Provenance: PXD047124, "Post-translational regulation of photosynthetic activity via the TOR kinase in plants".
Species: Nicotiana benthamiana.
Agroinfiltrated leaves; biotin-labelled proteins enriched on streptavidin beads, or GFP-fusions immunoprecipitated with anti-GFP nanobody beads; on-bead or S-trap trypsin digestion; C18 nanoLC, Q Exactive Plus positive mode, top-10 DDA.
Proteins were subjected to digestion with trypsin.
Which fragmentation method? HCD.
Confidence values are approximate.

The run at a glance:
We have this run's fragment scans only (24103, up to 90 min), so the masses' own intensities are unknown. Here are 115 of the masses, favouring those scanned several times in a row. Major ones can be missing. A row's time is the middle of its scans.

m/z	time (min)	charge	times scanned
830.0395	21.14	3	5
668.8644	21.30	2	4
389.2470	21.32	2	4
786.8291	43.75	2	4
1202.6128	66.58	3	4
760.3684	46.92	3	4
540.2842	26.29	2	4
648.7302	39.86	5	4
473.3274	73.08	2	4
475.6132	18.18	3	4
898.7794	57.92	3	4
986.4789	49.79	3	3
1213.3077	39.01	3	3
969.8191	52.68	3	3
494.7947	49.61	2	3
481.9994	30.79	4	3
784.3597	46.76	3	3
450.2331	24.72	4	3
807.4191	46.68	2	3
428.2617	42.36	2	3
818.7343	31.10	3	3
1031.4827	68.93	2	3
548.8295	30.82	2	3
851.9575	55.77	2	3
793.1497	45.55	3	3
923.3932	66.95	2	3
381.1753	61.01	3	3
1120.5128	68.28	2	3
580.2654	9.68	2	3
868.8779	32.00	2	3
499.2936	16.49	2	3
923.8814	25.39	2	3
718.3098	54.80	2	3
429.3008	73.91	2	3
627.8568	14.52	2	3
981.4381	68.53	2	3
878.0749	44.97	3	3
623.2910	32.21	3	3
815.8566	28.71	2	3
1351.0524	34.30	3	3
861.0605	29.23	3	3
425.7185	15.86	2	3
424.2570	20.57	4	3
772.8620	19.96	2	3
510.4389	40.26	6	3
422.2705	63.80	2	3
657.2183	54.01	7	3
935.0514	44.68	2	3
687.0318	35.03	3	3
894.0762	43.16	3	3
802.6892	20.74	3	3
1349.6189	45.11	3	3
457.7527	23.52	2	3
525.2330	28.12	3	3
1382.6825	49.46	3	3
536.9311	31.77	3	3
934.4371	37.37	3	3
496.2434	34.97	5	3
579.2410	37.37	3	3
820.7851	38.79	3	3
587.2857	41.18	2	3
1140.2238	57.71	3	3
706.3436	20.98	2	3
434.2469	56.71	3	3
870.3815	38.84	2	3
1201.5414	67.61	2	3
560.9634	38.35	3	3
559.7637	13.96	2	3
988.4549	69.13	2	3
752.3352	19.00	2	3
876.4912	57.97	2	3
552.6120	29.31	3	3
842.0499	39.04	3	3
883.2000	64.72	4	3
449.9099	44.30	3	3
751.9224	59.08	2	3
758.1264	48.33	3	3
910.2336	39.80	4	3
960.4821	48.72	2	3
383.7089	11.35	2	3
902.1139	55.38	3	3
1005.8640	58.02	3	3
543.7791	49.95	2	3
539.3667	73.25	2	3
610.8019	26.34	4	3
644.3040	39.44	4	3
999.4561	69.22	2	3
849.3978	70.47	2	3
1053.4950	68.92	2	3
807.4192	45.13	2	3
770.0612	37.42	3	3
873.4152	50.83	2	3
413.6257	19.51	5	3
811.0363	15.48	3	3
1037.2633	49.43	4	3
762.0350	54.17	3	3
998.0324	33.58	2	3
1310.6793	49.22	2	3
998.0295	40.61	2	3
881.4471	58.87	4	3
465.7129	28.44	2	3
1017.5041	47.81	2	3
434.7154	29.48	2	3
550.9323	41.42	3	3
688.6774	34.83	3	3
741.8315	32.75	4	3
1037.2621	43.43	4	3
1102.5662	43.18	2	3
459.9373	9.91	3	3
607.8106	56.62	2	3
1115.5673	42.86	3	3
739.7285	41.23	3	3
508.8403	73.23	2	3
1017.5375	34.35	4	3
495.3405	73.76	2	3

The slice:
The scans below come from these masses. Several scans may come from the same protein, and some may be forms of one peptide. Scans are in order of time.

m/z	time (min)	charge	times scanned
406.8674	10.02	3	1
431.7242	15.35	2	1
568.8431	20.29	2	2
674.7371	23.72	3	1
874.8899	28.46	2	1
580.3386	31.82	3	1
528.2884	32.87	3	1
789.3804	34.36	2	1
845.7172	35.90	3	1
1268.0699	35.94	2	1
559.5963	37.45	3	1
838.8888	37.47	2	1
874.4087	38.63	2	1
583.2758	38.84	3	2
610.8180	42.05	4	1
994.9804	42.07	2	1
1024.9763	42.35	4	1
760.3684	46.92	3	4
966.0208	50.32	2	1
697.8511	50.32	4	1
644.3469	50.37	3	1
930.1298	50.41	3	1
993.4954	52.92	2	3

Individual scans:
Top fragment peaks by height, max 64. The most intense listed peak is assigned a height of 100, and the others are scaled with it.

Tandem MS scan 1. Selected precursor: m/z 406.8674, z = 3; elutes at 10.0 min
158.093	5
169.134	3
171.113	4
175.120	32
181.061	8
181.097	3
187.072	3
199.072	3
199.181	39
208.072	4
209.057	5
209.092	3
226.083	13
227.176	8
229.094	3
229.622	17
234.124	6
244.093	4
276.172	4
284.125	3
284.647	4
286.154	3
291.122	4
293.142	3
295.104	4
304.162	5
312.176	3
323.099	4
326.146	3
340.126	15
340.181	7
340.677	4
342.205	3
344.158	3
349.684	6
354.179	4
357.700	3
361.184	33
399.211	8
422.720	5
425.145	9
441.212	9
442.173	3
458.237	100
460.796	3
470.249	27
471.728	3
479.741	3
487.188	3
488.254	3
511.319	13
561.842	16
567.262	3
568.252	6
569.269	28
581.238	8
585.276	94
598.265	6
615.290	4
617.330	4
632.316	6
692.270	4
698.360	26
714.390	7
Best match: ENNFKQPGER
Estimated probability: 99%
Source protein: a variant or close relative of Catalase (CAT1, C6FFS2, Nicotiana benthamiana)
Peak annotations:
158.093	5	y1-NH3
169.134	3	?
171.113	4	?
175.120	32	y1
181.061	8	?
181.097	3	y3 2+
187.072	3	internal-GE
199.072	3	?
199.181	39	?
208.072	4	?
209.057	5	?
209.092	3	?
226.083	13	b2-H2O
227.176	8	?
229.094	3	internal-NN
229.622	17	y4 2+
234.124	6	?
244.093	4	b2
276.172	4	internal-FK
284.125	3	internal-PGE
284.647	4	y5-H2O 2+
286.154	3	y2-H2O
291.122	4	?
293.142	3	?
295.104	4	?
304.162	5	y2
312.176	3	?
323.099	4	?
326.146	3	?
340.126	15	b3-H2O
340.181	7	?
340.677	4	?
342.205	3	?
344.158	3	y3-NH3
349.684	6	?
354.179	4	?
357.700	3	y6 2+
361.184	33	y3
399.211	8	?
422.720	5	y7-NH3 2+
425.145	9	?
441.212	9	y4-NH3
442.173	3	?
458.237	100	y4
460.796	3	?
470.249	27	?
471.728	3	?
479.741	3	y8-NH3 2+
487.188	3	?
488.254	3	y8 2+
511.319	13	?
561.842	16	?
567.262	3	?
568.252	6	?
569.269	28	y5-NH3
581.238	8	?
585.276	94	?
598.265	6	?
615.290	4	b5-H2O
617.330	4	?
632.316	6	?
692.270	4	?
698.360	26	?
714.390	7	y6

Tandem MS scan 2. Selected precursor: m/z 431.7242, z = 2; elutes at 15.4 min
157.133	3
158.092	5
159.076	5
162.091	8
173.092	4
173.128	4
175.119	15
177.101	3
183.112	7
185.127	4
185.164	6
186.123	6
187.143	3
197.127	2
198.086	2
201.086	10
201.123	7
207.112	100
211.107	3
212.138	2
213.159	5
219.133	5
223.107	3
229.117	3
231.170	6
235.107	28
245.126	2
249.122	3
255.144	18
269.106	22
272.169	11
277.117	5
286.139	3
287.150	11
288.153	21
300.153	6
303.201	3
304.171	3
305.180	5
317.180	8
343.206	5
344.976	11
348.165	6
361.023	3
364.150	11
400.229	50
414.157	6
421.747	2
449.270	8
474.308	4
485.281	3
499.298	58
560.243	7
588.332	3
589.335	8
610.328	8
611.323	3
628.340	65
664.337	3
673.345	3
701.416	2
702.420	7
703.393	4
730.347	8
Best match: SFEVGAPR
Estimated probability: 99%
Source protein: Pollen-specific protein SF3-like (LOC104234389, A0A1U7XH26, Nicotiana sylvestris)
Peak annotations:
157.133	3	?
158.092	5	y1-NH3
159.076	5	?
162.091	8	?
173.092	4	?
173.128	4	?
175.119	15	y1
177.101	3	?
183.112	7	?
185.127	4	?
185.164	6	?
186.123	6	?
187.143	3	?
197.127	2	?
198.086	2	?
201.086	10	?
201.123	7	internal-EV-CO
207.112	100	a2
211.107	3	internal-EV-H2O
212.138	2	?
213.159	5	?
219.133	5	?
223.107	3	?
229.117	3	internal-EV
231.170	6	?
235.107	28	b2
245.126	2	?
249.122	3	internal-FE-CO
255.144	18	y2-NH3
269.106	22	?
272.169	11	y2
277.117	5	internal-FE
286.139	3	internal-EVG
287.150	11	?
288.153	21	?
300.153	6	?
303.201	3	?
304.171	3	?
305.180	5	?
317.180	8	?
343.206	5	y3
344.976	11	?
348.165	6	?
361.023	3	?
364.150	11	b3
400.229	50	y4
414.157	6	?
421.747	2	?
449.270	8	?
474.308	4	?
485.281	3	?
499.298	58	y5
560.243	7	?
588.332	3	?
589.335	8	?
610.328	8	y6-H2O
611.323	3	?
628.340	65	y6
664.337	3	?
673.345	3	?
701.416	2	?
702.420	7	?
703.393	4	?
730.347	8	?

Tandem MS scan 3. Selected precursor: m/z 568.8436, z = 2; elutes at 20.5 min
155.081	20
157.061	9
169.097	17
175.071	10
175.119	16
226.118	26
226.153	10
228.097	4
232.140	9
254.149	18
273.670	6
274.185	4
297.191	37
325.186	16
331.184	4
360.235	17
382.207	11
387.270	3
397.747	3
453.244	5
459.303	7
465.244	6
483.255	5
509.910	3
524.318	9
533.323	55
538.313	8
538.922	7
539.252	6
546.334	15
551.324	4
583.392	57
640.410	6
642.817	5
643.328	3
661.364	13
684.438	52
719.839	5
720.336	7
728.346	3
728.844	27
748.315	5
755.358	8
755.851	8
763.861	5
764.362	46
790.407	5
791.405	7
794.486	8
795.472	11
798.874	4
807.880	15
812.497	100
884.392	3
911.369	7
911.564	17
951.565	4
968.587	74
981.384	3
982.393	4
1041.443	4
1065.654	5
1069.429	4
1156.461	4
Best match: APGVQTPVIVR
Estimated probability: 99%
Source protein: Catalase (CAT1, C6FFS2, Nicotiana benthamiana)
Peak annotations:
155.081	20	internal-PG
157.061	9	?
169.097	17	b2
175.071	10	?
175.119	16	y1
226.118	26	b3
226.153	10	?
228.097	4	?
232.140	9	?
254.149	18	internal-PGV
273.670	6	?
274.185	4	y2
297.191	37	a4
325.186	16	b4
331.184	4	?
360.235	17	?
382.207	11	internal-PGVQ
387.270	3	y3
397.747	3	y7-H2O 2+
453.244	5	b5
459.303	7	?
465.244	6	?
483.255	5	internal-PGVQT
509.910	3	?
524.318	9	y10-H2O 2+
533.323	55	y10 2+
538.313	8	?
538.922	7	?
539.252	6	?
546.334	15	?
551.324	4	?
583.392	57	y5
640.410	6	?
642.817	5	?
643.328	3	?
661.364	13	?
684.438	52	y6
719.839	5	?
720.336	7	?
728.346	3	?
728.844	27	?
748.315	5	?
755.358	8	?
755.851	8	?
763.861	5	?
764.362	46	?
790.407	5	?
791.405	7	?
794.486	8	y7-H2O
795.472	11	y7-NH3
798.874	4	?
807.880	15	?
812.497	100	y7
884.392	3	?
911.369	7	?
911.564	17	y8
951.565	4	y9-NH3
968.587	74	y9
981.384	3	?
982.393	4	?
1041.443	4	?
1065.654	5	?
1069.429	4	?
1156.461	4	?

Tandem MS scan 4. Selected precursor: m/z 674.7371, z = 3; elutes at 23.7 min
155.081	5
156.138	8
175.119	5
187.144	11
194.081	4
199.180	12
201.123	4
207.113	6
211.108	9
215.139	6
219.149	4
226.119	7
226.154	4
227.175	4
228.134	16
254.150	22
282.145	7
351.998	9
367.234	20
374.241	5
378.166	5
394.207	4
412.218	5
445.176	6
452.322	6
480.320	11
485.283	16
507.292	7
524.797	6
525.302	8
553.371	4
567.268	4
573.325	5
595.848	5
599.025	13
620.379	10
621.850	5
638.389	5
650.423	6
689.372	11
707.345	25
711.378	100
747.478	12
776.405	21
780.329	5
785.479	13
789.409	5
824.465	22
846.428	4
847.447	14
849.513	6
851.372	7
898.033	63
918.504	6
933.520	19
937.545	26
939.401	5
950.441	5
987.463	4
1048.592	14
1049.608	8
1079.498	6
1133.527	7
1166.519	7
Best match: VQPQLQARPSVAPPPPVIK
Estimated probability: 90%
Source protein: Translation initiation factor IF-2, chloroplastic (LOC104238149, A0A1U7XF93, Nicotiana sylvestris)
Peak annotations:
155.081	5	?
156.138	8	?
175.119	5	?
187.144	11	?
194.081	4	?
199.180	12	?
201.123	4	?
207.113	6	?
211.108	9	b2-NH3
215.139	6	?
219.149	4	?
226.119	7	?
226.154	4	?
227.175	4	?
228.134	16	b2
254.150	22	?
282.145	7	?
351.998	9	?
367.234	20	?
374.241	5	y7 2+
378.166	5	?
394.207	4	?
412.218	5	?
445.176	6	?
452.322	6	?
480.320	11	?
485.283	16	?
507.292	7	?
524.797	6	?
525.302	8	?
553.371	4	y5
567.268	4	?
573.325	5	?
595.848	5	?
599.025	13	y17 3+
620.379	10	y12-H2O 2+
621.850	5	?
638.389	5	?
650.423	6	y6
689.372	11	?
707.345	25	?
711.378	100	?
747.478	12	y7
776.405	21	?
780.329	5	?
785.479	13	y15 2+
789.409	5	?
824.465	22	?
846.428	4	?
847.447	14	?
849.513	6	y16 2+
851.372	7	?
898.033	63	y17 2+
918.504	6	?
933.520	19	?
937.545	26	?
939.401	5	?
950.441	5	?
987.463	4	?
1048.592	14	?
1049.608	8	?
1079.498	6	?
1133.527	7	?
1166.519	7	?

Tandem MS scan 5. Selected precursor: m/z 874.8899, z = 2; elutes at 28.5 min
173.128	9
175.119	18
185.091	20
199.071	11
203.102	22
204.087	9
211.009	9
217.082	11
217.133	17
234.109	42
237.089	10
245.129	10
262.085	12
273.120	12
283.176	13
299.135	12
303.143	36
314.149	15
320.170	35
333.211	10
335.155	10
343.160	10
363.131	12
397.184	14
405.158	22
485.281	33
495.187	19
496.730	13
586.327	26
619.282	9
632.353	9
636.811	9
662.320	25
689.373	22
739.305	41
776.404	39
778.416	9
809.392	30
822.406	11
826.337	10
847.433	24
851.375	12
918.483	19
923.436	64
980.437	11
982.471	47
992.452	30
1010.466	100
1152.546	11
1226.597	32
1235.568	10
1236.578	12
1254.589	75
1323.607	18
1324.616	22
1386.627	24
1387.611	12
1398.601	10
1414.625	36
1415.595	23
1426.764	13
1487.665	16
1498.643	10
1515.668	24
Best match: YRPSSAFNSPFC[Carbamidomethyl]TTN
Estimated probability: 99%
Source protein: Catalase (CAT1, C6FFS2, Nicotiana benthamiana)
Peak annotations:
173.128	9	?
175.119	18	?
185.091	20	internal-PS
199.071	11	?
203.102	22	internal-TT
204.087	9	?
211.009	9	?
217.082	11	y2-NH3
217.133	17	internal-PF-CO
234.109	42	y2
237.089	10	?
245.129	10	internal-PF
262.085	12	internal-C[Carbamidomethyl]T
273.120	12	?
283.176	13	?
299.135	12	internal-NSP
303.143	36	b2-NH3
314.149	15	?
320.170	35	b2
333.211	10	?
335.155	10	y3
343.160	10	internal-PSSA
363.131	12	internal-C[Carbamidomethyl]TT
397.184	14	?
405.158	22	internal-PFC[Carbamidomethyl]
485.281	33	?
495.187	19	y4
496.730	13	b9-H2O 2+
586.327	26	?
619.282	9	b11-NH3 2+
632.353	9	?
636.811	9	?
662.320	25	b6
689.373	22	?
739.305	41	y6
776.404	39	?
778.416	9	?
809.392	30	b7
822.406	11	?
826.337	10	y7
847.433	24	?
851.375	12	?
918.483	19	?
923.436	64	b8
980.437	11	?
982.471	47	a9
992.452	30	b9-H2O
1010.466	100	b9
1152.546	11	?
1226.597	32	a11
1235.568	10	?
1236.578	12	b11-H2O
1254.589	75	b11
1323.607	18	?
1324.616	22	?
1386.627	24	a12
1387.611	12	?
1398.601	10	?
1414.625	36	b12
1415.595	23	?
1426.764	13	?
1487.665	16	a13
1498.643	10	b13-NH3
1515.668	24	b13

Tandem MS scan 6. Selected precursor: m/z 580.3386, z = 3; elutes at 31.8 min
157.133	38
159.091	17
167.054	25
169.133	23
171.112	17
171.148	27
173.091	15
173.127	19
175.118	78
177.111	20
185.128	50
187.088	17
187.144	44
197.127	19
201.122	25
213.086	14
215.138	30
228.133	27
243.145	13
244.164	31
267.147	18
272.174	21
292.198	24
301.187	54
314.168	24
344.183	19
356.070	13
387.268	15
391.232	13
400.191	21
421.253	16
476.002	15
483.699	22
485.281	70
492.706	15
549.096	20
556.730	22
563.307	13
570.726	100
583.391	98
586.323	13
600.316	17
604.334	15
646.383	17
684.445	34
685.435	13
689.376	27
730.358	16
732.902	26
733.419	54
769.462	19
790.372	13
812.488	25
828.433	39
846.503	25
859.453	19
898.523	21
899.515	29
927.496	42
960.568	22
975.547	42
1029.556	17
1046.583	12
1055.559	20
Against scan 3, the neutral mass is about 602.32 Da heavier. The peaks in common include that scan's y1, y3, y5, y6 and y7. Shifted by that mass: that scan's b3 to 828.433 (b8 here), b4 to 927.496 (b9 here), b5 to 1055.559 (b10 here).
Best match: ADFLRAPGVQTPVIVR
Estimated probability: 80%
Source protein: Catalase (CAT1, C6FFS2, Nicotiana benthamiana), if the peptide is right
Peak annotations:
157.133	38	?
159.091	17	?
167.054	25	?
169.133	23	?
171.112	17	?
171.148	27	?
173.091	15	?
173.127	19	?
175.118	78	y1
177.111	20	?
185.128	50	?
187.088	17	?
187.144	44	?
197.127	19	?
201.122	25	?
213.086	14	?
215.138	30	?
228.133	27	?
243.145	13	?
244.164	31	?
267.147	18	?
272.174	21	?
292.198	24	y5 2+
301.187	54	?
314.168	24	?
344.183	19	?
356.070	13	?
387.268	15	y3
391.232	13	?
400.191	21	?
421.253	16	?
476.002	15	?
483.699	22	?
485.281	70	?
492.706	15	?
549.096	20	?
556.730	22	?
563.307	13	?
570.726	100	?
583.391	98	y5
586.323	13	?
600.316	17	?
604.334	15	?
646.383	17	?
684.445	34	y6
685.435	13	?
689.376	27	?
730.358	16	?
732.902	26	?
733.419	54	b14 2+
769.462	19	?
790.372	13	?
812.488	25	y7
828.433	39	b8
846.503	25	?
859.453	19	?
898.523	21	?
899.515	29	?
927.496	42	b9
960.568	22	?
975.547	42	?
1029.556	17	?
1046.583	12	?
1055.559	20	b10

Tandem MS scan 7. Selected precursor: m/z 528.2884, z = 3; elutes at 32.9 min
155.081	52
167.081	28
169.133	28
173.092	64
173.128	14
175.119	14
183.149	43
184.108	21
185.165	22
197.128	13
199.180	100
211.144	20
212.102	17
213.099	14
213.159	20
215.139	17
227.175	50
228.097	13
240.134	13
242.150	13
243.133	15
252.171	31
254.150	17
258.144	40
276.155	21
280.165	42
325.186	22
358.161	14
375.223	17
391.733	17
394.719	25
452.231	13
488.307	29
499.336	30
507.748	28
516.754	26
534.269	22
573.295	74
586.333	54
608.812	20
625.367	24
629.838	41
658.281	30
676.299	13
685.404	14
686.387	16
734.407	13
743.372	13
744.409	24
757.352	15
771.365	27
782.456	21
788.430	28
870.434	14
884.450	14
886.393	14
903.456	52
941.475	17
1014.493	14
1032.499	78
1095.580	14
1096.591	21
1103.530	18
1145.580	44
Best match: [Carbamidomethyl]-GPILLEDYHLVEK
Estimated probability: 60%
Source protein: Catalase (CAT1, C6FFS2, Nicotiana benthamiana), if the peptide is right
Peak annotations:
155.081	52	?
167.081	28	?
169.133	28	?
173.092	64	?
173.128	14	?
175.119	14	?
183.149	43	?
184.108	21	a2
185.165	22	?
197.128	13	?
199.180	100	?
211.144	20	?
212.102	17	b2
213.099	14	?
213.159	20	?
215.139	17	?
227.175	50	?
228.097	13	?
240.134	13	?
242.150	13	?
243.133	15	?
252.171	31	?
254.150	17	?
258.144	40	y2-H2O
276.155	21	y2
280.165	42	?
325.186	22	b3
358.161	14	internal-LED
375.223	17	y3
391.733	17	?
394.719	25	y6 2+
452.231	13	y7 2+
488.307	29	y4
499.336	30	?
507.748	28	y8-H2O 2+
516.754	26	y8 2+
534.269	22	?
573.295	74	y9 2+
586.333	54	?
608.812	20	?
625.367	24	y5
629.838	41	y10 2+
658.281	30	?
676.299	13	?
685.404	14	?
686.387	16	?
734.407	13	?
743.372	13	?
744.409	24	?
757.352	15	?
771.365	27	?
782.456	21	?
788.430	28	y6
870.434	14	?
884.450	14	?
886.393	14	?
903.456	52	y7
941.475	17	?
1014.493	14	y8-H2O
1032.499	78	y8
1095.580	14	?
1096.591	21	?
1103.530	18	?
1145.580	44	y9

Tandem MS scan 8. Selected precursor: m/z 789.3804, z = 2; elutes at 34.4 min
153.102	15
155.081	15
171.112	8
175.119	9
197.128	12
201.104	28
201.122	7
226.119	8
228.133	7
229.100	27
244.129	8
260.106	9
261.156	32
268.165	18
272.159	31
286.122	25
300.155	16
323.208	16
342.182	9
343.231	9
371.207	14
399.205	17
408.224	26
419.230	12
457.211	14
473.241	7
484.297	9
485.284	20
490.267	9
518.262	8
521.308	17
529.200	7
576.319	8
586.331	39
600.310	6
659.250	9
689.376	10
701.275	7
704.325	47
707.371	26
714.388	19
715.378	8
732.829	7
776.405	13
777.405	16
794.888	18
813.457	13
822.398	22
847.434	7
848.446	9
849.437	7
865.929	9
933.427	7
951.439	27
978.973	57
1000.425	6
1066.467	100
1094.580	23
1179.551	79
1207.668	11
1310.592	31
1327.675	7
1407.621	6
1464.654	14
Best match: IGPMLDEDGELFNK
Estimated probability: 99%
Source protein: Uncharacterized protein LOC107827682 isoform X1 (LOC107827682, A0AC58SR09, Nicotiana tabacum)
Peak annotations:
153.102	15	b2-H2O
155.081	15	internal-GP
171.112	8	b2
175.119	9	?
197.128	12	?
201.104	28	internal-PM-CO
201.122	7	?
226.119	8	?
228.133	7	?
229.100	27	internal-PM
244.129	8	y2-NH3
260.106	9	?
261.156	32	y2
268.165	18	b3
272.159	31	?
286.122	25	internal-GPM
300.155	16	internal-GEL
323.208	16	?
342.182	9	internal-PML
343.231	9	?
371.207	14	a4
399.205	17	b4
408.224	26	y3
419.230	12	?
457.211	14	internal-PMLD
473.241	7	?
484.297	9	?
485.284	20	?
490.267	9	?
518.262	8	?
521.308	17	y4
529.200	7	?
576.319	8	?
586.331	39	?
600.310	6	?
659.250	9	?
689.376	10	?
701.275	7	internal-PMLDED
704.325	47	y12 2+
707.371	26	y6
714.388	19	?
715.378	8	?
732.829	7	y13 2+
776.405	13	?
777.405	16	?
794.888	18	?
813.457	13	?
822.398	22	y7
847.434	7	?
848.446	9	?
849.437	7	?
865.929	9	?
933.427	7	y8-H2O
951.439	27	y8
978.973	57	?
1000.425	6	?
1066.467	100	y9
1094.580	23	?
1179.551	79	y10
1207.668	11	?
1310.592	31	y11
1327.675	7	?
1407.621	6	?
1464.654	14	y13

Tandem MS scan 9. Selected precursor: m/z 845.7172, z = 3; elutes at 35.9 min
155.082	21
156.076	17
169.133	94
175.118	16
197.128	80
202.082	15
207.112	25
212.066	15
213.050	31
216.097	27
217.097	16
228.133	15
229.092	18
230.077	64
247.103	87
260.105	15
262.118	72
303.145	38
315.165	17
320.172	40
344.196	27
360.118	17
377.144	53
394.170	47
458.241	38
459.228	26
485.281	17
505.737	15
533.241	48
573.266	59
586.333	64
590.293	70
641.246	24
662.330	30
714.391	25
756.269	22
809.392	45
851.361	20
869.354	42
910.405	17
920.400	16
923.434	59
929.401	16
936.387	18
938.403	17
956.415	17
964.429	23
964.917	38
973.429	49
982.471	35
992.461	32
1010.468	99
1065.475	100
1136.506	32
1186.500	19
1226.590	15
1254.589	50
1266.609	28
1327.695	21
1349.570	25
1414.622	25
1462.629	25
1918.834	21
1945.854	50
Compared with scan 5, the neutral mass is about 786.36 Da heavier. The peaks in common include that scan's b2, b6, b7, b8, b9, b11 and b12.
Best match: YRPSSAFNSPFC[Carbamidomethyl]TTNSGAPVFNN
Estimated probability: 90%
Source protein: Catalase (CAT1, C6FFS2, Nicotiana benthamiana)
Peak annotations:
155.082	21	?
156.076	17	?
169.133	94	internal-PV-CO
175.118	16	?
197.128	80	internal-PV
202.082	15	internal-NS
207.112	25	?
212.066	15	?
213.050	31	?
216.097	27	internal-TN
217.097	16	?
228.133	15	?
229.092	18	y2-H2O
230.077	64	y2-NH3
247.103	87	y2
260.105	15	?
262.118	72	internal-FN
303.145	38	b2-NH3
315.165	17	?
320.172	40	b2
344.196	27	internal-PVF
360.118	17	?
377.144	53	y3-NH3
394.170	47	y3
458.241	38	internal-PVFN
459.228	26	?
485.281	17	?
505.737	15	b9 2+
533.241	48	?
573.266	59	y5-NH3
586.333	64	?
590.293	70	y5
641.246	24	?
662.330	30	b6
714.391	25	?
756.269	22	?
809.392	45	b7
851.361	20	?
869.354	42	?
910.405	17	?
920.400	16	?
923.434	59	b8
929.401	16	b17-NH3 2+
936.387	18	?
938.403	17	?
956.415	17	?
964.429	23	b18-H2O 2+
964.917	38	b18-NH3 2+
973.429	49	b18 2+
982.471	35	a9
992.461	32	b9-H2O
1010.468	99	b9
1065.475	100	?
1136.506	32	b21-NH3 2+
1186.500	19	?
1226.590	15	a11
1254.589	50	b11
1266.609	28	?
1327.695	21	?
1349.570	25	?
1414.622	25	b12
1462.629	25	?
1918.834	21	?
1945.854	50	b18

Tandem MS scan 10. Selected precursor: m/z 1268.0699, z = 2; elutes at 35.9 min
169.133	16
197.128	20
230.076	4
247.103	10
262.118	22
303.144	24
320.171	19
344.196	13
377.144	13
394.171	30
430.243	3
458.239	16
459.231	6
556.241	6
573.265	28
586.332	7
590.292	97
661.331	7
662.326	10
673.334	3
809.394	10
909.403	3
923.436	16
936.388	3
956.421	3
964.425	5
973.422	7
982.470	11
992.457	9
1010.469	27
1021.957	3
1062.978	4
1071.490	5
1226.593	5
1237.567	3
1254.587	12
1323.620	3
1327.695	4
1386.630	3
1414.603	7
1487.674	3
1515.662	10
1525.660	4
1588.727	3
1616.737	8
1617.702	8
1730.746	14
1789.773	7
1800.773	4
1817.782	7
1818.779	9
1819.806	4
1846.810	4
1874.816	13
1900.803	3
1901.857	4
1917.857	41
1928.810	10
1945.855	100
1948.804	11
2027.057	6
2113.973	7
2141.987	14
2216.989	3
The same neutral mass as scan 9, in a different charge state and at about the same time. Recurring here: scan 9's b9, b11, b12, b18, b18 2+, y2, y3 and y5.
Best match: YRPSSAFNSPFC[Carbamidomethyl]TTNSGAPVFNN
Estimated probability: 99%
Source protein: Catalase (CAT1, C6FFS2, Nicotiana benthamiana)
Peak annotations:
169.133	16	internal-PV-CO
197.128	20	internal-PV
230.076	4	y2-NH3
247.103	10	y2
262.118	22	internal-FN
303.144	24	b2-NH3
320.171	19	b2
344.196	13	internal-PVF
377.144	13	y3-NH3
394.171	30	y3
430.243	3	?
458.239	16	internal-PVFN
459.231	6	?
556.241	6	?
573.265	28	y5-NH3
586.332	7	?
590.292	97	y5
661.331	7	y6
662.326	10	b6
673.334	3	?
809.394	10	b7
909.403	3	b16 2+
923.436	16	b8
936.388	3	?
956.421	3	?
964.425	5	b18-H2O 2+
973.422	7	b18 2+
982.470	11	a9
992.457	9	b9-H2O
1010.469	27	b9
1021.957	3	b19 2+
1062.978	4	b20-NH3 2+
1071.490	5	b20 2+
1226.593	5	a11
1237.567	3	b11-NH3
1254.587	12	b11
1323.620	3	?
1327.695	4	?
1386.630	3	a12
1414.603	7	b12
1487.674	3	a13
1515.662	10	b13
1525.660	4	y14
1588.727	3	a14
1616.737	8	b14
1617.702	8	?
1730.746	14	b15
1789.773	7	?
1800.773	4	b16-NH3
1817.782	7	b16
1818.779	9	b16 13C
1819.806	4	?
1846.810	4	a17
1874.816	13	b17
1900.803	3	?
1901.857	4	?
1917.857	41	a18
1928.810	10	b18-NH3
1945.855	100	b18
1948.804	11	?
2027.057	6	?
2113.973	7	a20
2141.987	14	b20
2216.989	3	?

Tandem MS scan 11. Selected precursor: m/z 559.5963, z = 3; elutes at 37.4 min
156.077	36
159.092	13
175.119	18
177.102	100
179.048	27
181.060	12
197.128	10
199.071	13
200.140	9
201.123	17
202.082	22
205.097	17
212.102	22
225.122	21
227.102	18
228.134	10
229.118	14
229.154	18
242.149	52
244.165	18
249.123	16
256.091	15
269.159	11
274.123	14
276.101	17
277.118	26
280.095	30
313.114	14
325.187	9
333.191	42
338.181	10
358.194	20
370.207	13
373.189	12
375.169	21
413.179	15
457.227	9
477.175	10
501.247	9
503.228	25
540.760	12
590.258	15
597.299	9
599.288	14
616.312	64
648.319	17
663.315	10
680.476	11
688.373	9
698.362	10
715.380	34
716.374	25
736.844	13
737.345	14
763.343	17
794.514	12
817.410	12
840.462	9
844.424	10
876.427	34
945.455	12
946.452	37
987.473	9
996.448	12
Best match: GFFEVTHDITHLTC[Carbamidomethyl]
Estimated probability: 60%
Source protein: Catalase (CAT1, C6FFS2, Nicotiana benthamiana), if the peptide is right
Peak annotations:
156.077	36	?
159.092	13	?
175.119	18	?
177.102	100	a2
179.048	27	y1
181.060	12	?
197.128	10	?
199.071	13	?
200.140	9	?
201.123	17	?
202.082	22	?
205.097	17	b2
212.102	22	?
225.122	21	?
227.102	18	?
228.134	10	?
229.118	14	?
229.154	18	?
242.149	52	?
244.165	18	?
249.123	16	?
256.091	15	?
269.159	11	?
274.123	14	?
276.101	17	?
277.118	26	?
280.095	30	y2
313.114	14	?
325.187	9	?
333.191	42	?
338.181	10	?
358.194	20	?
370.207	13	?
373.189	12	?
375.169	21	y3-H2O
413.179	15	?
457.227	9	?
477.175	10	?
501.247	9	?
503.228	25	?
540.760	12	?
590.258	15	?
597.299	9	?
599.288	14	?
616.312	64	?
648.319	17	?
663.315	10	y11 2+
680.476	11	?
688.373	9	?
698.362	10	?
715.380	34	?
716.374	25	?
736.844	13	y12 2+
737.345	14	y12 2+ 13C
763.343	17	?
794.514	12	?
817.410	12	?
840.462	9	?
844.424	10	?
876.427	34	?
945.455	12	?
946.452	37	?
987.473	9	?
996.448	12	y8

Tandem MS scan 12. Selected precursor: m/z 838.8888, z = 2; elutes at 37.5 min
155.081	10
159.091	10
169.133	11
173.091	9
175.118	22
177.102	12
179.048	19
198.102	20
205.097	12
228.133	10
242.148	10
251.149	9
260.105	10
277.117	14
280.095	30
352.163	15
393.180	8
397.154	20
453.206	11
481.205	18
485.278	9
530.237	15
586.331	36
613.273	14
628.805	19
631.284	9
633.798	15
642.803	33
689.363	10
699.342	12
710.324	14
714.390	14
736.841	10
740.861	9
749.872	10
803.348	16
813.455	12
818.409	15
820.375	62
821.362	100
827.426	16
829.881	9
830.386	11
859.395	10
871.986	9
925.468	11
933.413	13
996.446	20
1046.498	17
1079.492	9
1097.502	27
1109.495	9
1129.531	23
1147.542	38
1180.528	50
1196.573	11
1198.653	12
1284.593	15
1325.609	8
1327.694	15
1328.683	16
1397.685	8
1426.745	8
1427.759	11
Best match: GFFEVTHDITHLTC[Carbamidomethyl]
Estimated probability: 99%
Source protein: Catalase (CAT1, C6FFS2, Nicotiana benthamiana)
Peak annotations:
155.081	10	?
159.091	10	?
169.133	11	?
173.091	9	?
175.118	22	?
177.102	12	a2
179.048	19	y1
198.102	20	?
205.097	12	b2
228.133	10	?
242.148	10	?
251.149	9	internal-HL
260.105	10	?
277.117	14	internal-FE
280.095	30	y2
352.163	15	b3
393.180	8	y3
397.154	20	?
453.206	11	internal-VTHD
481.205	18	b4
485.278	9	?
530.237	15	y4
586.331	36	?
613.273	14	y5-H2O
628.805	19	?
631.284	9	y5
633.798	15	b11-H2O 2+
642.803	33	b11 2+
689.363	10	?
699.342	12	b12 2+
710.324	14	?
714.390	14	?
736.841	10	y12 2+
740.861	9	b13-H2O 2+
749.872	10	b13 2+
803.348	16	?
813.455	12	?
818.409	15	?
820.375	62	?
821.362	100	?
827.426	16	?
829.881	9	prec-H2O 2+
830.386	11	prec-NH3 2+
859.395	10	y7
871.986	9	?
925.468	11	?
933.413	13	b8
996.446	20	y8
1046.498	17	b9
1079.492	9	y9-H2O
1097.502	27	y9
1109.495	9	?
1129.531	23	b10-H2O
1147.542	38	b10
1180.528	50	?
1196.573	11	y10
1198.653	12	?
1284.593	15	b11
1325.609	8	y11
1327.694	15	?
1328.683	16	?
1397.685	8	b12
1426.745	8	?
1427.759	11	?

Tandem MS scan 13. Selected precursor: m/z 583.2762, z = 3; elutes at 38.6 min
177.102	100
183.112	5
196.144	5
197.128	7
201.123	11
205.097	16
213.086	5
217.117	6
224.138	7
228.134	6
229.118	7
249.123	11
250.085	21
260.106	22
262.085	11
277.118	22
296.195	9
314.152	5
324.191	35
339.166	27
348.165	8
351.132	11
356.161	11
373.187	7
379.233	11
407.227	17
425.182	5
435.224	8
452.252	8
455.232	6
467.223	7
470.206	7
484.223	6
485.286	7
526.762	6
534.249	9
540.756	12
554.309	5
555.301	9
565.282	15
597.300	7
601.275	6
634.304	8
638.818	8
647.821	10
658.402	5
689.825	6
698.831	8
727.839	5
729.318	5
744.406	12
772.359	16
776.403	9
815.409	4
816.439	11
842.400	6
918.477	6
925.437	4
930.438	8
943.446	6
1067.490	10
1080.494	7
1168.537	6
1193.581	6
Relative to scan 12, the neutral mass is about 71.04 Da heavier. Shared peaks include scan 12's b2. Moved by the same mass: that scan's y1 to 250.085 (y2 here), y2 to 351.132 (y3 here), y4 to 601.275 (y5 here), y7 to 930.438 (y8 here), y8 to 1067.490 (y9 here).
Best match: GFFEVTHDITHLTC[Carbamidomethyl]A
Estimated probability: 99%
Source protein: Catalase (CAT1, C6FFS2, Nicotiana benthamiana)
Peak annotations:
177.102	100	a2
183.112	5	?
196.144	5	?
197.128	7	?
201.123	11	?
205.097	16	b2
213.086	5	?
217.117	6	?
224.138	7	?
228.134	6	?
229.118	7	?
249.123	11	?
250.085	21	y2
260.106	22	?
262.085	11	?
277.118	22	?
296.195	9	?
314.152	5	?
324.191	35	?
339.166	27	?
348.165	8	?
351.132	11	y3
356.161	11	?
373.187	7	?
379.233	11	?
407.227	17	?
425.182	5	?
435.224	8	?
452.252	8	?
455.232	6	?
467.223	7	internal-EVTH
470.206	7	?
484.223	6	?
485.286	7	?
526.762	6	?
534.249	9	y9 2+
540.756	12	?
554.309	5	?
555.301	9	?
565.282	15	?
597.300	7	?
601.275	6	y5
634.304	8	y11 2+
638.818	8	?
647.821	10	?
658.402	5	?
689.825	6	y12-H2O 2+
698.831	8	y12 2+
727.839	5	?
729.318	5	?
744.406	12	?
772.359	16	y13 2+
776.403	9	?
815.409	4	y7
816.439	11	?
842.400	6	?
918.477	6	?
925.437	4	?
930.438	8	y8
943.446	6	?
1067.490	10	y9
1080.494	7	?
1168.537	6	y10
1193.581	6	?

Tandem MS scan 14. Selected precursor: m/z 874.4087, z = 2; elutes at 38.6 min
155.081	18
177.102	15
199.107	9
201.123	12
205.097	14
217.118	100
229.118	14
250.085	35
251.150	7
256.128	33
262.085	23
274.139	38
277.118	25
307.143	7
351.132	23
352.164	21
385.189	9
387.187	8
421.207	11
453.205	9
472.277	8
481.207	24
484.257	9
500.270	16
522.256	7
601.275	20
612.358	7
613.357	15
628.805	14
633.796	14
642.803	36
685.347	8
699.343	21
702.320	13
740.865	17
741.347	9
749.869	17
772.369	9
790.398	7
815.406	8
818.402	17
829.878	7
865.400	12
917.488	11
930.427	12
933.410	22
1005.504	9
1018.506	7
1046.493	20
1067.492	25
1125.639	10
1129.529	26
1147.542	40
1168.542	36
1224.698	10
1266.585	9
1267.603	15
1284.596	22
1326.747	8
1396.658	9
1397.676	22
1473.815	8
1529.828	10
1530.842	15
The same neutral mass as scan 13, at another charge and at about the same time. Shared peaks include that scan's y2, y3, y5, y7, y8, y9, y10 and y13 2+.
Best match: GFFEVTHDITHLTC[Carbamidomethyl]A
Estimated probability: 99%
Source protein: Catalase (CAT1, C6FFS2, Nicotiana benthamiana)
Peak annotations:
155.081	18	?
177.102	15	a2
199.107	9	?
201.123	12	internal-VT
205.097	14	b2
217.118	100	?
229.118	14	internal-EV
250.085	35	y2
251.150	7	internal-HL
256.128	33	?
262.085	23	internal-TC[Carbamidomethyl]
274.139	38	?
277.118	25	internal-FE
307.143	7	?
351.132	23	y3
352.164	21	b3
385.189	9	?
387.187	8	?
421.207	11	?
453.205	9	internal-VTHD
472.277	8	?
481.207	24	b4
484.257	9	?
500.270	16	?
522.256	7	?
601.275	20	y5
612.358	7	?
613.357	15	?
628.805	14	?
633.796	14	b11-H2O 2+
642.803	36	b11 2+
685.347	8	?
699.343	21	b12 2+
702.320	13	y6
740.865	17	b13-H2O 2+
741.347	9	?
749.869	17	b13 2+
772.369	9	y13 2+
790.398	7	?
815.406	8	y7
818.402	17	?
829.878	7	b14 2+
865.400	12	prec-H2O 2+
917.488	11	?
930.427	12	y8
933.410	22	b8
1005.504	9	?
1018.506	7	?
1046.493	20	b9
1067.492	25	y9
1125.639	10	?
1129.529	26	b10-H2O
1147.542	40	b10
1168.542	36	y10
1224.698	10	?
1266.585	9	b11-H2O
1267.603	15	y11
1284.596	22	b11
1326.747	8	?
1396.658	9	y12
1397.676	22	b12
1473.815	8	?
1529.828	10	?
1530.842	15	?

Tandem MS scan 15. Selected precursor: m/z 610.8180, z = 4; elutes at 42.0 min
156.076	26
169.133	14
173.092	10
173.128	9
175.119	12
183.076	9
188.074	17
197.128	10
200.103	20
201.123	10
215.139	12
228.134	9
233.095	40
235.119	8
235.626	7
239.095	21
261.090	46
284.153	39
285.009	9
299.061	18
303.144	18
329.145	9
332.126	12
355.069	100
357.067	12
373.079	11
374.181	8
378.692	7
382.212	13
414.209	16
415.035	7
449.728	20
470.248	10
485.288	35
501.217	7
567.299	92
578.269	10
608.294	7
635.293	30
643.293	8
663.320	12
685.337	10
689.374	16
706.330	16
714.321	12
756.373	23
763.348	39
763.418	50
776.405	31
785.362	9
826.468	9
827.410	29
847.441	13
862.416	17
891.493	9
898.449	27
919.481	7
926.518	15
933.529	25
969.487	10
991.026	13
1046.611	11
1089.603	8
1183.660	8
Best match: MEAQEAENLLQHLGIPVPHSAR
Estimated probability: 99%
Source protein: Uncharacterized protein LOC107827682 isoform X1 (LOC107827682, A0AC58SR09, Nicotiana tabacum)
Peak annotations:
156.076	26	?
169.133	14	?
173.092	10	?
173.128	9	?
175.119	12	y1
183.076	9	?
188.074	17	?
197.128	10	?
200.103	20	?
201.123	10	?
215.139	12	?
228.134	9	?
233.095	40	a2
235.119	8	?
235.626	7	y4 2+
239.095	21	?
261.090	46	b2
284.153	39	y5 2+
285.009	9	?
299.061	18	?
303.144	18	?
329.145	9	internal-EAQ
332.126	12	b3
355.069	100	?
357.067	12	?
373.079	11	?
374.181	8	?
378.692	7	?
382.212	13	y7 2+
414.209	16	?
415.035	7	?
449.728	20	?
470.248	10	y4
485.288	35	?
501.217	7	?
567.299	92	y5
578.269	10	?
608.294	7	?
635.293	30	?
643.293	8	?
663.320	12	?
685.337	10	?
689.374	16	?
706.330	16	?
714.321	12	?
756.373	23	?
763.348	39	?
763.418	50	y7
776.405	31	?
785.362	9	?
826.468	9	y15 2+
827.410	29	?
847.441	13	?
862.416	17	?
891.493	9	?
898.449	27	?
919.481	7	?
926.518	15	y17 2+
933.529	25	y9
969.487	10	?
991.026	13	y18 2+
1046.611	11	y10
1089.603	8	?
1183.660	8	y11

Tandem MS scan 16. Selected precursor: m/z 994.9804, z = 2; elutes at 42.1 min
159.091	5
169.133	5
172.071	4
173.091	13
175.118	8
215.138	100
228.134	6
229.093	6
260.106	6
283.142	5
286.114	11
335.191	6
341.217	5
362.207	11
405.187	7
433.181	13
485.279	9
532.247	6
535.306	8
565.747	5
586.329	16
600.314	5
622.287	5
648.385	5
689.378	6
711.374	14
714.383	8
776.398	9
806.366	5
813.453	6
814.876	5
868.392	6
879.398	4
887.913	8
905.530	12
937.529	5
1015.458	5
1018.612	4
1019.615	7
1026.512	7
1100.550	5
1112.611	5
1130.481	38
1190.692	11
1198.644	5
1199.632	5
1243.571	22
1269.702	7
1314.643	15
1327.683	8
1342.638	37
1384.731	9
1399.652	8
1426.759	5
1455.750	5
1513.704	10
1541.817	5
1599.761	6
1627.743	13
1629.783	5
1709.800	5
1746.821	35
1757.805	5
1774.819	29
Best match: FYTREGNFDLVGNNFPV
Estimated probability: 99%
Source protein: Catalase (CAT1, C6FFS2, Nicotiana benthamiana)
Peak annotations:
159.091	5	?
169.133	5	?
172.071	4	internal-GN
173.091	13	?
175.118	8	?
215.138	100	y2
228.134	6	?
229.093	6	internal-NN
260.106	6	?
283.142	5	a2
286.114	11	internal-GNN
335.191	6	?
341.217	5	?
362.207	11	y3
405.187	7	?
433.181	13	internal-GNNF
485.279	9	?
532.247	6	?
535.306	8	?
565.747	5	b9 2+
586.329	16	?
600.314	5	?
622.287	5	b10 2+
648.385	5	?
689.378	6	?
711.374	14	?
714.383	8	?
776.398	9	?
806.366	5	?
813.453	6	?
814.876	5	?
868.392	6	b7
879.398	4	b15-NH3 2+
887.913	8	b15 2+
905.530	12	?
937.529	5	?
1015.458	5	b8
1018.612	4	?
1019.615	7	?
1026.512	7	?
1100.550	5	?
1112.611	5	?
1130.481	38	b9
1190.692	11	?
1198.644	5	?
1199.632	5	?
1243.571	22	b10
1269.702	7	?
1314.643	15	a11
1327.683	8	?
1342.638	37	b11
1384.731	9	?
1399.652	8	b12
1426.759	5	?
1455.750	5	?
1513.704	10	b13
1541.817	5	?
1599.761	6	?
1627.743	13	b14
1629.783	5	?
1709.800	5	?
1746.821	35	a15
1757.805	5	?
1774.819	29	b15

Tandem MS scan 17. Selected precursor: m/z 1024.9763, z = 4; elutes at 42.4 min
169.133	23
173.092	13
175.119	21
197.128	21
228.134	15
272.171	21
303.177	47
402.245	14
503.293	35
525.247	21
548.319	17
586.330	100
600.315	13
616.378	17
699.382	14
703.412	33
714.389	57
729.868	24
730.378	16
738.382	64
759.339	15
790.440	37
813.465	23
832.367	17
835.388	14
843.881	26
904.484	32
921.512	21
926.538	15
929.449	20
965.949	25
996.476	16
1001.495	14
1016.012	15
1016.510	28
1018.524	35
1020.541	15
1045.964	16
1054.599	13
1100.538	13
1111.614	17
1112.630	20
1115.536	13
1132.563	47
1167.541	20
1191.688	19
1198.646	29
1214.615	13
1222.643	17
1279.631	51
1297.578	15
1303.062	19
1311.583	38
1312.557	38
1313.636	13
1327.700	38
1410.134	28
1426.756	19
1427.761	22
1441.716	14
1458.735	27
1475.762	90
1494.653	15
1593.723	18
Best match: [Acetyl]-MDPYKYRPSSAFNSPFC[Carbamidomethyl]TTNSGAPVFNNNSSLTVGAR
Estimated probability: 90%
Source protein: Catalase (CAT1, C6FFS2, Nicotiana benthamiana)
Peak annotations:
169.133	23	internal-PV-CO
173.092	13	?
175.119	21	y1
197.128	21	internal-PV
228.134	15	internal-VGA
272.171	21	?
303.177	47	y3
402.245	14	y4
503.293	35	y5
525.247	21	?
548.319	17	?
586.330	100	?
600.315	13	?
616.378	17	y6
699.382	14	?
703.412	33	y7
714.389	57	?
729.868	24	y14-NH3 2+
730.378	16	?
738.382	64	y14 2+
759.339	15	?
790.440	37	y8
813.465	23	?
832.367	17	?
835.388	14	?
843.881	26	b14 2+
904.484	32	y9
921.512	21	?
926.538	15	?
929.449	20	?
965.949	25	b16 2+
996.476	16	?
1001.495	14	y10-NH3
1016.012	15	?
1016.510	28	?
1018.524	35	y10
1020.541	15	?
1045.964	16	b17 2+
1054.599	13	?
1100.538	13	?
1111.614	17	?
1112.630	20	?
1115.536	13	y11-NH3
1132.563	47	y11
1167.541	20	?
1191.688	19	?
1198.646	29	?
1214.615	13	?
1222.643	17	?
1279.631	51	y12
1297.578	15	?
1303.062	19	b23-NH3 2+
1311.583	38	b23 2+
1312.557	38	?
1313.636	13	?
1327.700	38	?
1410.134	28	?
1426.756	19	?
1427.761	22	?
1441.716	14	?
1458.735	27	y14-NH3
1475.762	90	y14
1494.653	15	?
1593.723	18	?

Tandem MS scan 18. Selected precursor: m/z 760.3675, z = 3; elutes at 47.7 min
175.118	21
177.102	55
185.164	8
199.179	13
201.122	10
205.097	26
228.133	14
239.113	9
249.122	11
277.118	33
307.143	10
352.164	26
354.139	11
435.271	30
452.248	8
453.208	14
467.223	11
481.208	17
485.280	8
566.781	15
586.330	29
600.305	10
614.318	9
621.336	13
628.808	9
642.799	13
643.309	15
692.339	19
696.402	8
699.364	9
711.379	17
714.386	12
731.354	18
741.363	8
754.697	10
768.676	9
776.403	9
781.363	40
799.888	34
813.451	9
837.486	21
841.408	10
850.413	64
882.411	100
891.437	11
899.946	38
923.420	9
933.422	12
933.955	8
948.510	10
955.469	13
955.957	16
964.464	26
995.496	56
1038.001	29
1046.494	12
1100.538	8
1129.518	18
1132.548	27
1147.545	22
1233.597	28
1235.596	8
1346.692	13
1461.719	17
Relative to scan 13, the neutral mass is about 531.27 Da heavier. The peaks in common include that scan's b2. Shifted by that mass: that scan's y2 to 781.363 (y6 here), y3 to 882.411 (y7 here), y5 to 1132.548 (y9 here), y7 to 1346.692 (y11 here), y8 to 1461.719 (y12 here).
Best match: GFFEVTHDITHLTC[Carbamidomethyl]ADFLR
Estimated probability: 99%
Source protein: Catalase (CAT1, C6FFS2, Nicotiana benthamiana)
Peak annotations:
175.118	21	y1
177.102	55	a2
185.164	8	?
199.179	13	?
201.122	10	internal-VT
205.097	26	b2
228.133	14	?
239.113	9	internal-TH
249.122	11	internal-FE-CO
277.118	33	internal-FE
307.143	10	?
352.164	26	b3
354.139	11	internal-THD
435.271	30	y3
452.248	8	?
453.208	14	internal-VTHD
467.223	11	internal-EVTH
481.208	17	b4
485.280	8	?
566.781	15	y9 2+
586.330	29	?
600.305	10	?
614.318	9	?
621.336	13	y5
628.808	9	?
642.799	13	b11 2+
643.309	15	y16 3+
692.339	19	y17 3+
696.402	8	?
699.364	9	?
711.379	17	?
714.386	12	?
731.354	18	y12 2+
741.363	8	y18 3+
754.697	10	prec-NH3 3+
768.676	9	?
776.403	9	?
781.363	40	y6
799.888	34	y13 2+
813.451	9	?
837.486	21	?
841.408	10	y14-H2O 2+
850.413	64	y14 2+
882.411	100	y7
891.437	11	y15-NH3 2+
899.946	38	y15 2+
923.420	9	?
933.422	12	?
933.955	8	?
948.510	10	?
955.469	13	y16-H2O 2+
955.957	16	y16-NH3 2+
964.464	26	y16 2+
995.496	56	y8
1038.001	29	y17 2+
1046.494	12	b9
1100.538	8	?
1129.518	18	b10-H2O
1132.548	27	y9
1147.545	22	b10
1233.597	28	y10
1235.596	8	?
1346.692	13	y11
1461.719	17	y12

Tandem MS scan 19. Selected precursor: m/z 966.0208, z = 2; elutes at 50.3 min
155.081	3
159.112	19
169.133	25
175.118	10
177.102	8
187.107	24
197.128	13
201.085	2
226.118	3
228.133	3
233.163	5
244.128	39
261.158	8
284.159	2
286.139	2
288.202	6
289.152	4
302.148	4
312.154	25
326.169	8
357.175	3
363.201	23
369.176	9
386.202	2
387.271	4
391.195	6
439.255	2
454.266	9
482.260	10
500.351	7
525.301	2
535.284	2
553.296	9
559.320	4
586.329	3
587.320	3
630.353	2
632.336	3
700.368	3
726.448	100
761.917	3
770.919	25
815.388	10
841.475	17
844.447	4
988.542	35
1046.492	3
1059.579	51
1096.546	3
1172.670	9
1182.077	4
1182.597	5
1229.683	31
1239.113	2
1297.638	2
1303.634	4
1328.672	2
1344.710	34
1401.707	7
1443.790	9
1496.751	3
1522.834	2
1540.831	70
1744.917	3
Best match: SVGFPVDGLAFDPELVIR
Estimated probability: 99%
Source protein: Uncharacterized protein LOC107827682 isoform X1 (LOC107827682, A0AC58SR09, Nicotiana tabacum)
Peak annotations:
155.081	3	?
159.112	19	a2
169.133	25	internal-PV-CO
175.118	10	y1
177.102	8	?
187.107	24	b2
197.128	13	internal-PV
201.085	2	?
226.118	3	b3-H2O
228.133	3	?
233.163	5	?
244.128	39	b3
261.158	8	?
284.159	2	?
286.139	2	internal-DGL
288.202	6	y2
289.152	4	?
302.148	4	internal-GFP
312.154	25	internal-PVD
326.169	8	?
357.175	3	internal-DGLA
363.201	23	a4
369.176	9	internal-PVDG
386.202	2	?
387.271	4	y3
391.195	6	b4
439.255	2	internal-PELV
454.266	9	?
482.260	10	internal-PVDGL
500.351	7	y4
525.301	2	?
535.284	2	?
553.296	9	internal-PVDGLA
559.320	4	a6
586.329	3	?
587.320	3	b6
630.353	2	?
632.336	3	?
700.368	3	?
726.448	100	y6
761.917	3	y14-H2O 2+
770.919	25	y14 2+
815.388	10	?
841.475	17	y7
844.447	4	y15 2+
988.542	35	y8
1046.492	3	?
1059.579	51	y9
1096.546	3	?
1172.670	9	y10
1182.077	4	?
1182.597	5	?
1229.683	31	y11
1239.113	2	?
1297.638	2	?
1303.634	4	?
1328.672	2	?
1344.710	34	y12
1401.707	7	?
1443.790	9	y13
1496.751	3	?
1522.834	2	y14-H2O
1540.831	70	y14
1744.917	3	y16

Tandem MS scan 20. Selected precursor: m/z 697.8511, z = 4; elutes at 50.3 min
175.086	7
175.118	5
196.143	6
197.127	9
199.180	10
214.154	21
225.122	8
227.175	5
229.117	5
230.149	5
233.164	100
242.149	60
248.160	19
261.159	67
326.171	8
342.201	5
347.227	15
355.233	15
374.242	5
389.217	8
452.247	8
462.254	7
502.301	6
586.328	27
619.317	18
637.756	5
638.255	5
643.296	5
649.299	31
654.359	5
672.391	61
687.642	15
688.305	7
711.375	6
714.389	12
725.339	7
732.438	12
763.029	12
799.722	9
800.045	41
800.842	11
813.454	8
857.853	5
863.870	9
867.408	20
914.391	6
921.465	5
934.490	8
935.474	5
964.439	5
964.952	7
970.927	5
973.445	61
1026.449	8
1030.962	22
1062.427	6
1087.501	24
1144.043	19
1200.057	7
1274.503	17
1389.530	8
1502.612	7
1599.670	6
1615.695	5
Best match: LFIQIIDPDHEDRFDFDPLDVTK
Estimated probability: 99%
Source protein: a variant or close relative of Catalase (CAT1, C6FFS2, Nicotiana benthamiana)
Peak annotations:
175.086	7	?
175.118	5	?
196.143	6	?
197.127	9	?
199.180	10	internal-II-CO
214.154	21	internal-IQ-CO
225.122	8	?
227.175	5	internal-II
229.117	5	internal-ID
230.149	5	y2-H2O
233.164	100	a2
242.149	60	internal-IQ
248.160	19	y2
261.159	67	b2
326.171	8	internal-IDP
342.201	5	internal-IID
347.227	15	y3
355.233	15	internal-IQI
374.242	5	b3
389.217	8	internal-FIQ
452.247	8	?
462.254	7	y4
502.301	6	b4
586.328	27	?
619.317	18	?
637.756	5	?
638.255	5	?
643.296	5	?
649.299	31	y16 3+
654.359	5	?
672.391	61	y6
687.642	15	y17 3+
688.305	7	?
711.375	6	?
714.389	12	?
725.339	7	y18 3+
732.438	12	?
763.029	12	y19 3+
799.722	9	?
800.045	41	?
800.842	11	?
813.454	8	?
857.853	5	?
863.870	9	?
867.408	20	y14 2+
914.391	6	?
921.465	5	?
934.490	8	y8
935.474	5	?
964.439	5	y16-H2O 2+
964.952	7	?
970.927	5	?
973.445	61	y16 2+
1026.449	8	?
1030.962	22	y17 2+
1062.427	6	?
1087.501	24	y18 2+
1144.043	19	y19 2+
1200.057	7	?
1274.503	17	?
1389.530	8	?
1502.612	7	?
1599.670	6	?
1615.695	5	?

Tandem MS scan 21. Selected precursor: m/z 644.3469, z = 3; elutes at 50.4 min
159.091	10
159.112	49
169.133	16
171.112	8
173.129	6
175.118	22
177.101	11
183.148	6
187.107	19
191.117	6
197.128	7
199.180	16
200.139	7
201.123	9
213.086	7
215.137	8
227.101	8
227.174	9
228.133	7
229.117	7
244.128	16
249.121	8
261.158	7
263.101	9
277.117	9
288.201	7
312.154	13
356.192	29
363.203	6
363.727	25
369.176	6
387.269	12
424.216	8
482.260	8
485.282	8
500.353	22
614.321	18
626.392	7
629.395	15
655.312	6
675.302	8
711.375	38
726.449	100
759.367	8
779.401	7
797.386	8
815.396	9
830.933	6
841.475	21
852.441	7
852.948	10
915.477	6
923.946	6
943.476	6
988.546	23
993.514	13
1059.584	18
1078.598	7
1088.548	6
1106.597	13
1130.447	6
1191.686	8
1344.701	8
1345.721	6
The same neutral mass as scan 19, in a different charge state and at about the same time. Shared peaks include that scan's y2, y3, y4, y6, y7, y8, y9 and y12.
Best match: SVGFPVDGLAFDPELVIR
Estimated probability: 99%
Source protein: Uncharacterized protein LOC107827682 isoform X1 (LOC107827682, A0AC58SR09, Nicotiana tabacum)
Peak annotations:
159.091	10	?
159.112	49	a2
169.133	16	internal-PV-CO
171.112	8	internal-GL
173.129	6	?
175.118	22	y1
177.101	11	?
183.148	6	?
187.107	19	b2
191.117	6	?
197.128	7	internal-PV
199.180	16	?
200.139	7	?
201.123	9	?
213.086	7	internal-DP
215.137	8	?
227.101	8	internal-PE
227.174	9	?
228.133	7	?
229.117	7	?
244.128	16	b3
249.121	8	?
261.158	7	?
263.101	9	internal-FD
277.117	9	?
288.201	7	y2
312.154	13	internal-PVD
356.192	29	?
363.203	6	?
363.727	25	y6 2+
369.176	6	internal-PVDG
387.269	12	y3
424.216	8	?
482.260	8	internal-PVDGL
485.282	8	?
500.353	22	y4
614.321	18	?
626.392	7	?
629.395	15	y5
655.312	6	?
675.302	8	?
711.375	38	?
726.449	100	y6
759.367	8	b8
779.401	7	?
797.386	8	?
815.396	9	?
830.933	6	?
841.475	21	y7
852.441	7	?
852.948	10	?
915.477	6	?
923.946	6	?
943.476	6	b10
988.546	23	y8
993.514	13	?
1059.584	18	y9
1078.598	7	?
1088.548	6	?
1106.597	13	?
1130.447	6	?
1191.686	8	?
1344.701	8	y12
1345.721	6	?

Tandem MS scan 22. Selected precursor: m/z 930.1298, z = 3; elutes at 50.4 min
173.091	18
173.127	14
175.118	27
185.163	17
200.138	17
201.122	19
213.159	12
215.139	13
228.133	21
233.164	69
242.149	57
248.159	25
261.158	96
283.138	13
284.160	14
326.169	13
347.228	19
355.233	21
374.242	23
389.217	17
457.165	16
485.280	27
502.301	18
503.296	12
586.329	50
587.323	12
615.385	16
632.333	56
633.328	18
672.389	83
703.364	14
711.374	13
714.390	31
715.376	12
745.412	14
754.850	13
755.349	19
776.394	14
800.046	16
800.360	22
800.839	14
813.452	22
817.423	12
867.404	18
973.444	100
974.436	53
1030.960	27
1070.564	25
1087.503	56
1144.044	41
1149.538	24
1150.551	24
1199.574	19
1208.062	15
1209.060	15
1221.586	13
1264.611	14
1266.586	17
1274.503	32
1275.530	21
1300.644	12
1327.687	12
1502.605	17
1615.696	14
The same neutral mass as scan 20, at another charge and at about the same time. Shared peaks include that scan's y2, y3, y6, y14 2+, y16 2+, y17 2+, y18 2+ and y19 2+.
Best match: LFIQIIDPDHEDRFDFDPLDVTK
Estimated probability: 90%
Source protein: a variant or close relative of Catalase (CAT1, C6FFS2, Nicotiana benthamiana)
Peak annotations:
173.091	18	?
173.127	14	internal-VT-CO
175.118	27	?
185.163	17	?
200.138	17	?
201.122	19	internal-VT
213.159	12	?
215.139	13	?
228.133	21	?
233.164	69	a2
242.149	57	internal-IQ
248.159	25	y2
261.158	96	b2
283.138	13	?
284.160	14	?
326.169	13	internal-IDP
347.228	19	y3
355.233	21	internal-IQI
374.242	23	b3
389.217	17	internal-FIQ
457.165	16	?
485.280	27	b4-NH3
502.301	18	b4
503.296	12	?
586.329	50	?
587.323	12	?
615.385	16	b5
632.333	56	?
633.328	18	?
672.389	83	y6
703.364	14	?
711.374	13	?
714.390	31	?
715.376	12	?
745.412	14	?
754.850	13	?
755.349	19	?
776.394	14	?
800.046	16	?
800.360	22	?
800.839	14	?
813.452	22	?
817.423	12	?
867.404	18	y14 2+
973.444	100	y16 2+
974.436	53	?
1030.960	27	y17 2+
1070.564	25	?
1087.503	56	y18 2+
1144.044	41	y19 2+
1149.538	24	?
1150.551	24	?
1199.574	19	?
1208.062	15	y20 2+
1209.060	15	?
1221.586	13	b20 2+
1264.611	14	y21 2+
1266.586	17	?
1274.503	32	?
1275.530	21	?
1300.644	12	?
1327.687	12	?
1502.605	17	?
1615.696	14	?

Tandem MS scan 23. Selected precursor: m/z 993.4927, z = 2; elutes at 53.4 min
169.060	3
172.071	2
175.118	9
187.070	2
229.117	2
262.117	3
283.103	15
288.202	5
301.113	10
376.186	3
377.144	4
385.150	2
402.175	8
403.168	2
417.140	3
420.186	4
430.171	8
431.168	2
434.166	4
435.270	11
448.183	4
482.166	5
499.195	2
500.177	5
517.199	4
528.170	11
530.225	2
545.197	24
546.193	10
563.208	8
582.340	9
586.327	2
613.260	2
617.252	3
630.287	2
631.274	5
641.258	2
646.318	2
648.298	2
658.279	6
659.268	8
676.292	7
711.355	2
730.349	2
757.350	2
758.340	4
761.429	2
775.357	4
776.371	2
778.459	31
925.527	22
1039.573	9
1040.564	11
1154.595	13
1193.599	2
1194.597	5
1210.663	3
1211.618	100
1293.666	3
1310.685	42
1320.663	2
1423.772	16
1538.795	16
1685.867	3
Best match: EGNFDLVGNN[Deamidated]FPVFFIR
Estimated probability: 60%
Competing matches: EGNFDLVGN[Deamidated]NFPVFFIR [35%]
Same sequence; the site is what is uncertain.
Source protein: Catalase (CAT1, C6FFS2, Nicotiana benthamiana)
Peak annotations (first sequence):
169.060	3	b2-H2O
172.071	2	internal-GN
175.118	9	y1
187.070	2	b2
229.117	2	internal-DL
262.117	3	internal-NF
283.103	15	b3-H2O
288.202	5	y2
301.113	10	b3
376.186	3	internal-FDL
377.144	4	internal-NFD
385.150	2	?
402.175	8	?
403.168	2	?
417.140	3	?
420.186	4	a4
430.171	8	b4-H2O
431.168	2	?
434.166	4	internal-GNFD
435.270	11	y3
448.183	4	b4
482.166	5	?
499.195	2	?
500.177	5	?
517.199	4	?
528.170	11	?
530.225	2	?
545.197	24	b5-H2O
546.193	10	?
563.208	8	b5
582.340	9	y4
586.327	2	?
613.260	2	?
617.252	3	?
630.287	2	?
631.274	5	?
641.258	2	?
646.318	2	?
648.298	2	a6
658.279	6	b6-H2O
659.268	8	b6-NH3
676.292	7	b6
711.355	2	?
730.349	2	?
757.350	2	b7-H2O
758.340	4	b7-NH3
761.429	2	y6-NH3
775.357	4	b7
776.371	2	?
778.459	31	y6
925.527	22	y7
1039.573	9	?
1040.564	11	?
1154.595	13	y9
1193.599	2	?
1194.597	5	y10-NH3
1210.663	3	?
1211.618	100	y10
1293.666	3	y11-NH3
1310.685	42	y11
1320.663	2	?
1423.772	16	y12
1538.795	16	y13
1685.867	3	y14

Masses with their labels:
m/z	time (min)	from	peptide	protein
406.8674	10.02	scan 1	ENNFKQPGER	a variant or close relative of CAT1
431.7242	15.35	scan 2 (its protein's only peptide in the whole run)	SFEVGAPR	Pollen-specific protein SF3-like (A0A1U7XH26) (rests on one peptide)
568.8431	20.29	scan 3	APGVQTPVIVR	CAT1
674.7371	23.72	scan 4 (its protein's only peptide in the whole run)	VQPQLQARPSVAPPPPVIK	Translation initiation factor IF-2, chloroplastic (A0A1U7XF93) (rests on one peptide)
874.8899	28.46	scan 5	YRPSSAFNSPFC[Carbamidomethyl]TTN	CAT1
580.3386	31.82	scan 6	ADFLRAPGVQTPVIVR (uncertain)	CAT1, if the peptide is right
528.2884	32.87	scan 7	[Carbamidomethyl]-GPILLEDYHLVEK (uncertain)	CAT1, if the peptide is right
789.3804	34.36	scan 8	IGPMLDEDGELFNK	Uncharacterized protein LOC107827682 isoform X1 (A0AC58SR09)
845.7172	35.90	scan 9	YRPSSAFNSPFC[Carbamidomethyl]TTNSGAPVFNN	CAT1
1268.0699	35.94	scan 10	YRPSSAFNSPFC[Carbamidomethyl]TTNSGAPVFNN	CAT1
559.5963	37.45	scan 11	GFFEVTHDITHLTC[Carbamidomethyl] (uncertain)	CAT1, if the peptide is right
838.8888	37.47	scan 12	GFFEVTHDITHLTC[Carbamidomethyl]	CAT1
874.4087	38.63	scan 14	GFFEVTHDITHLTC[Carbamidomethyl]A	CAT1
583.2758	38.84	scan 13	GFFEVTHDITHLTC[Carbamidomethyl]A	CAT1
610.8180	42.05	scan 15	MEAQEAENLLQHLGIPVPHSAR	Uncharacterized protein LOC107827682 isoform X1 (A0AC58SR09)
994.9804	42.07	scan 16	FYTREGNFDLVGNNFPV	CAT1
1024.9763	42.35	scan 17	[Acetyl]-MDPYKYRPSSAFNSPFC[Carbamidomethyl]TTNSGAPVFNNNSSLTVGAR	CAT1
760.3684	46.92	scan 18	GFFEVTHDITHLTC[Carbamidomethyl]ADFLR	CAT1
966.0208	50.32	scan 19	SVGFPVDGLAFDPELVIR	Uncharacterized protein LOC107827682 isoform X1 (A0AC58SR09)
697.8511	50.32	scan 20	LFIQIIDPDHEDRFDFDPLDVTK	a variant or close relative of CAT1
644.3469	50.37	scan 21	SVGFPVDGLAFDPELVIR	Uncharacterized protein LOC107827682 isoform X1 (A0AC58SR09)
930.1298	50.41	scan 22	LFIQIIDPDHEDRFDFDPLDVTK	a variant or close relative of CAT1
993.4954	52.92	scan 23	EGNFDLVGNN[Deamidated]FPVFFIR (site uncertain)	CAT1

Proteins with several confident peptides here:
- Scans 1, 3, 5, 9, 10, 12, 13, 14, 16, 17, 18, 20, 22 and 23: 11 peptides of Catalase (CAT1, C6FFS2, Nicotiana benthamiana) or of its close relatives. Scans 6, 7 and 11 may belong here too.
- Scans 8, 15, 19 and 21: 3 peptides of Uncharacterized protein LOC107827682 isoform X1 (LOC107827682, A0AC58SR09, Nicotiana tabacum). These scans cover residues 121-142, 192-209 and 549-562 of its 626 residues.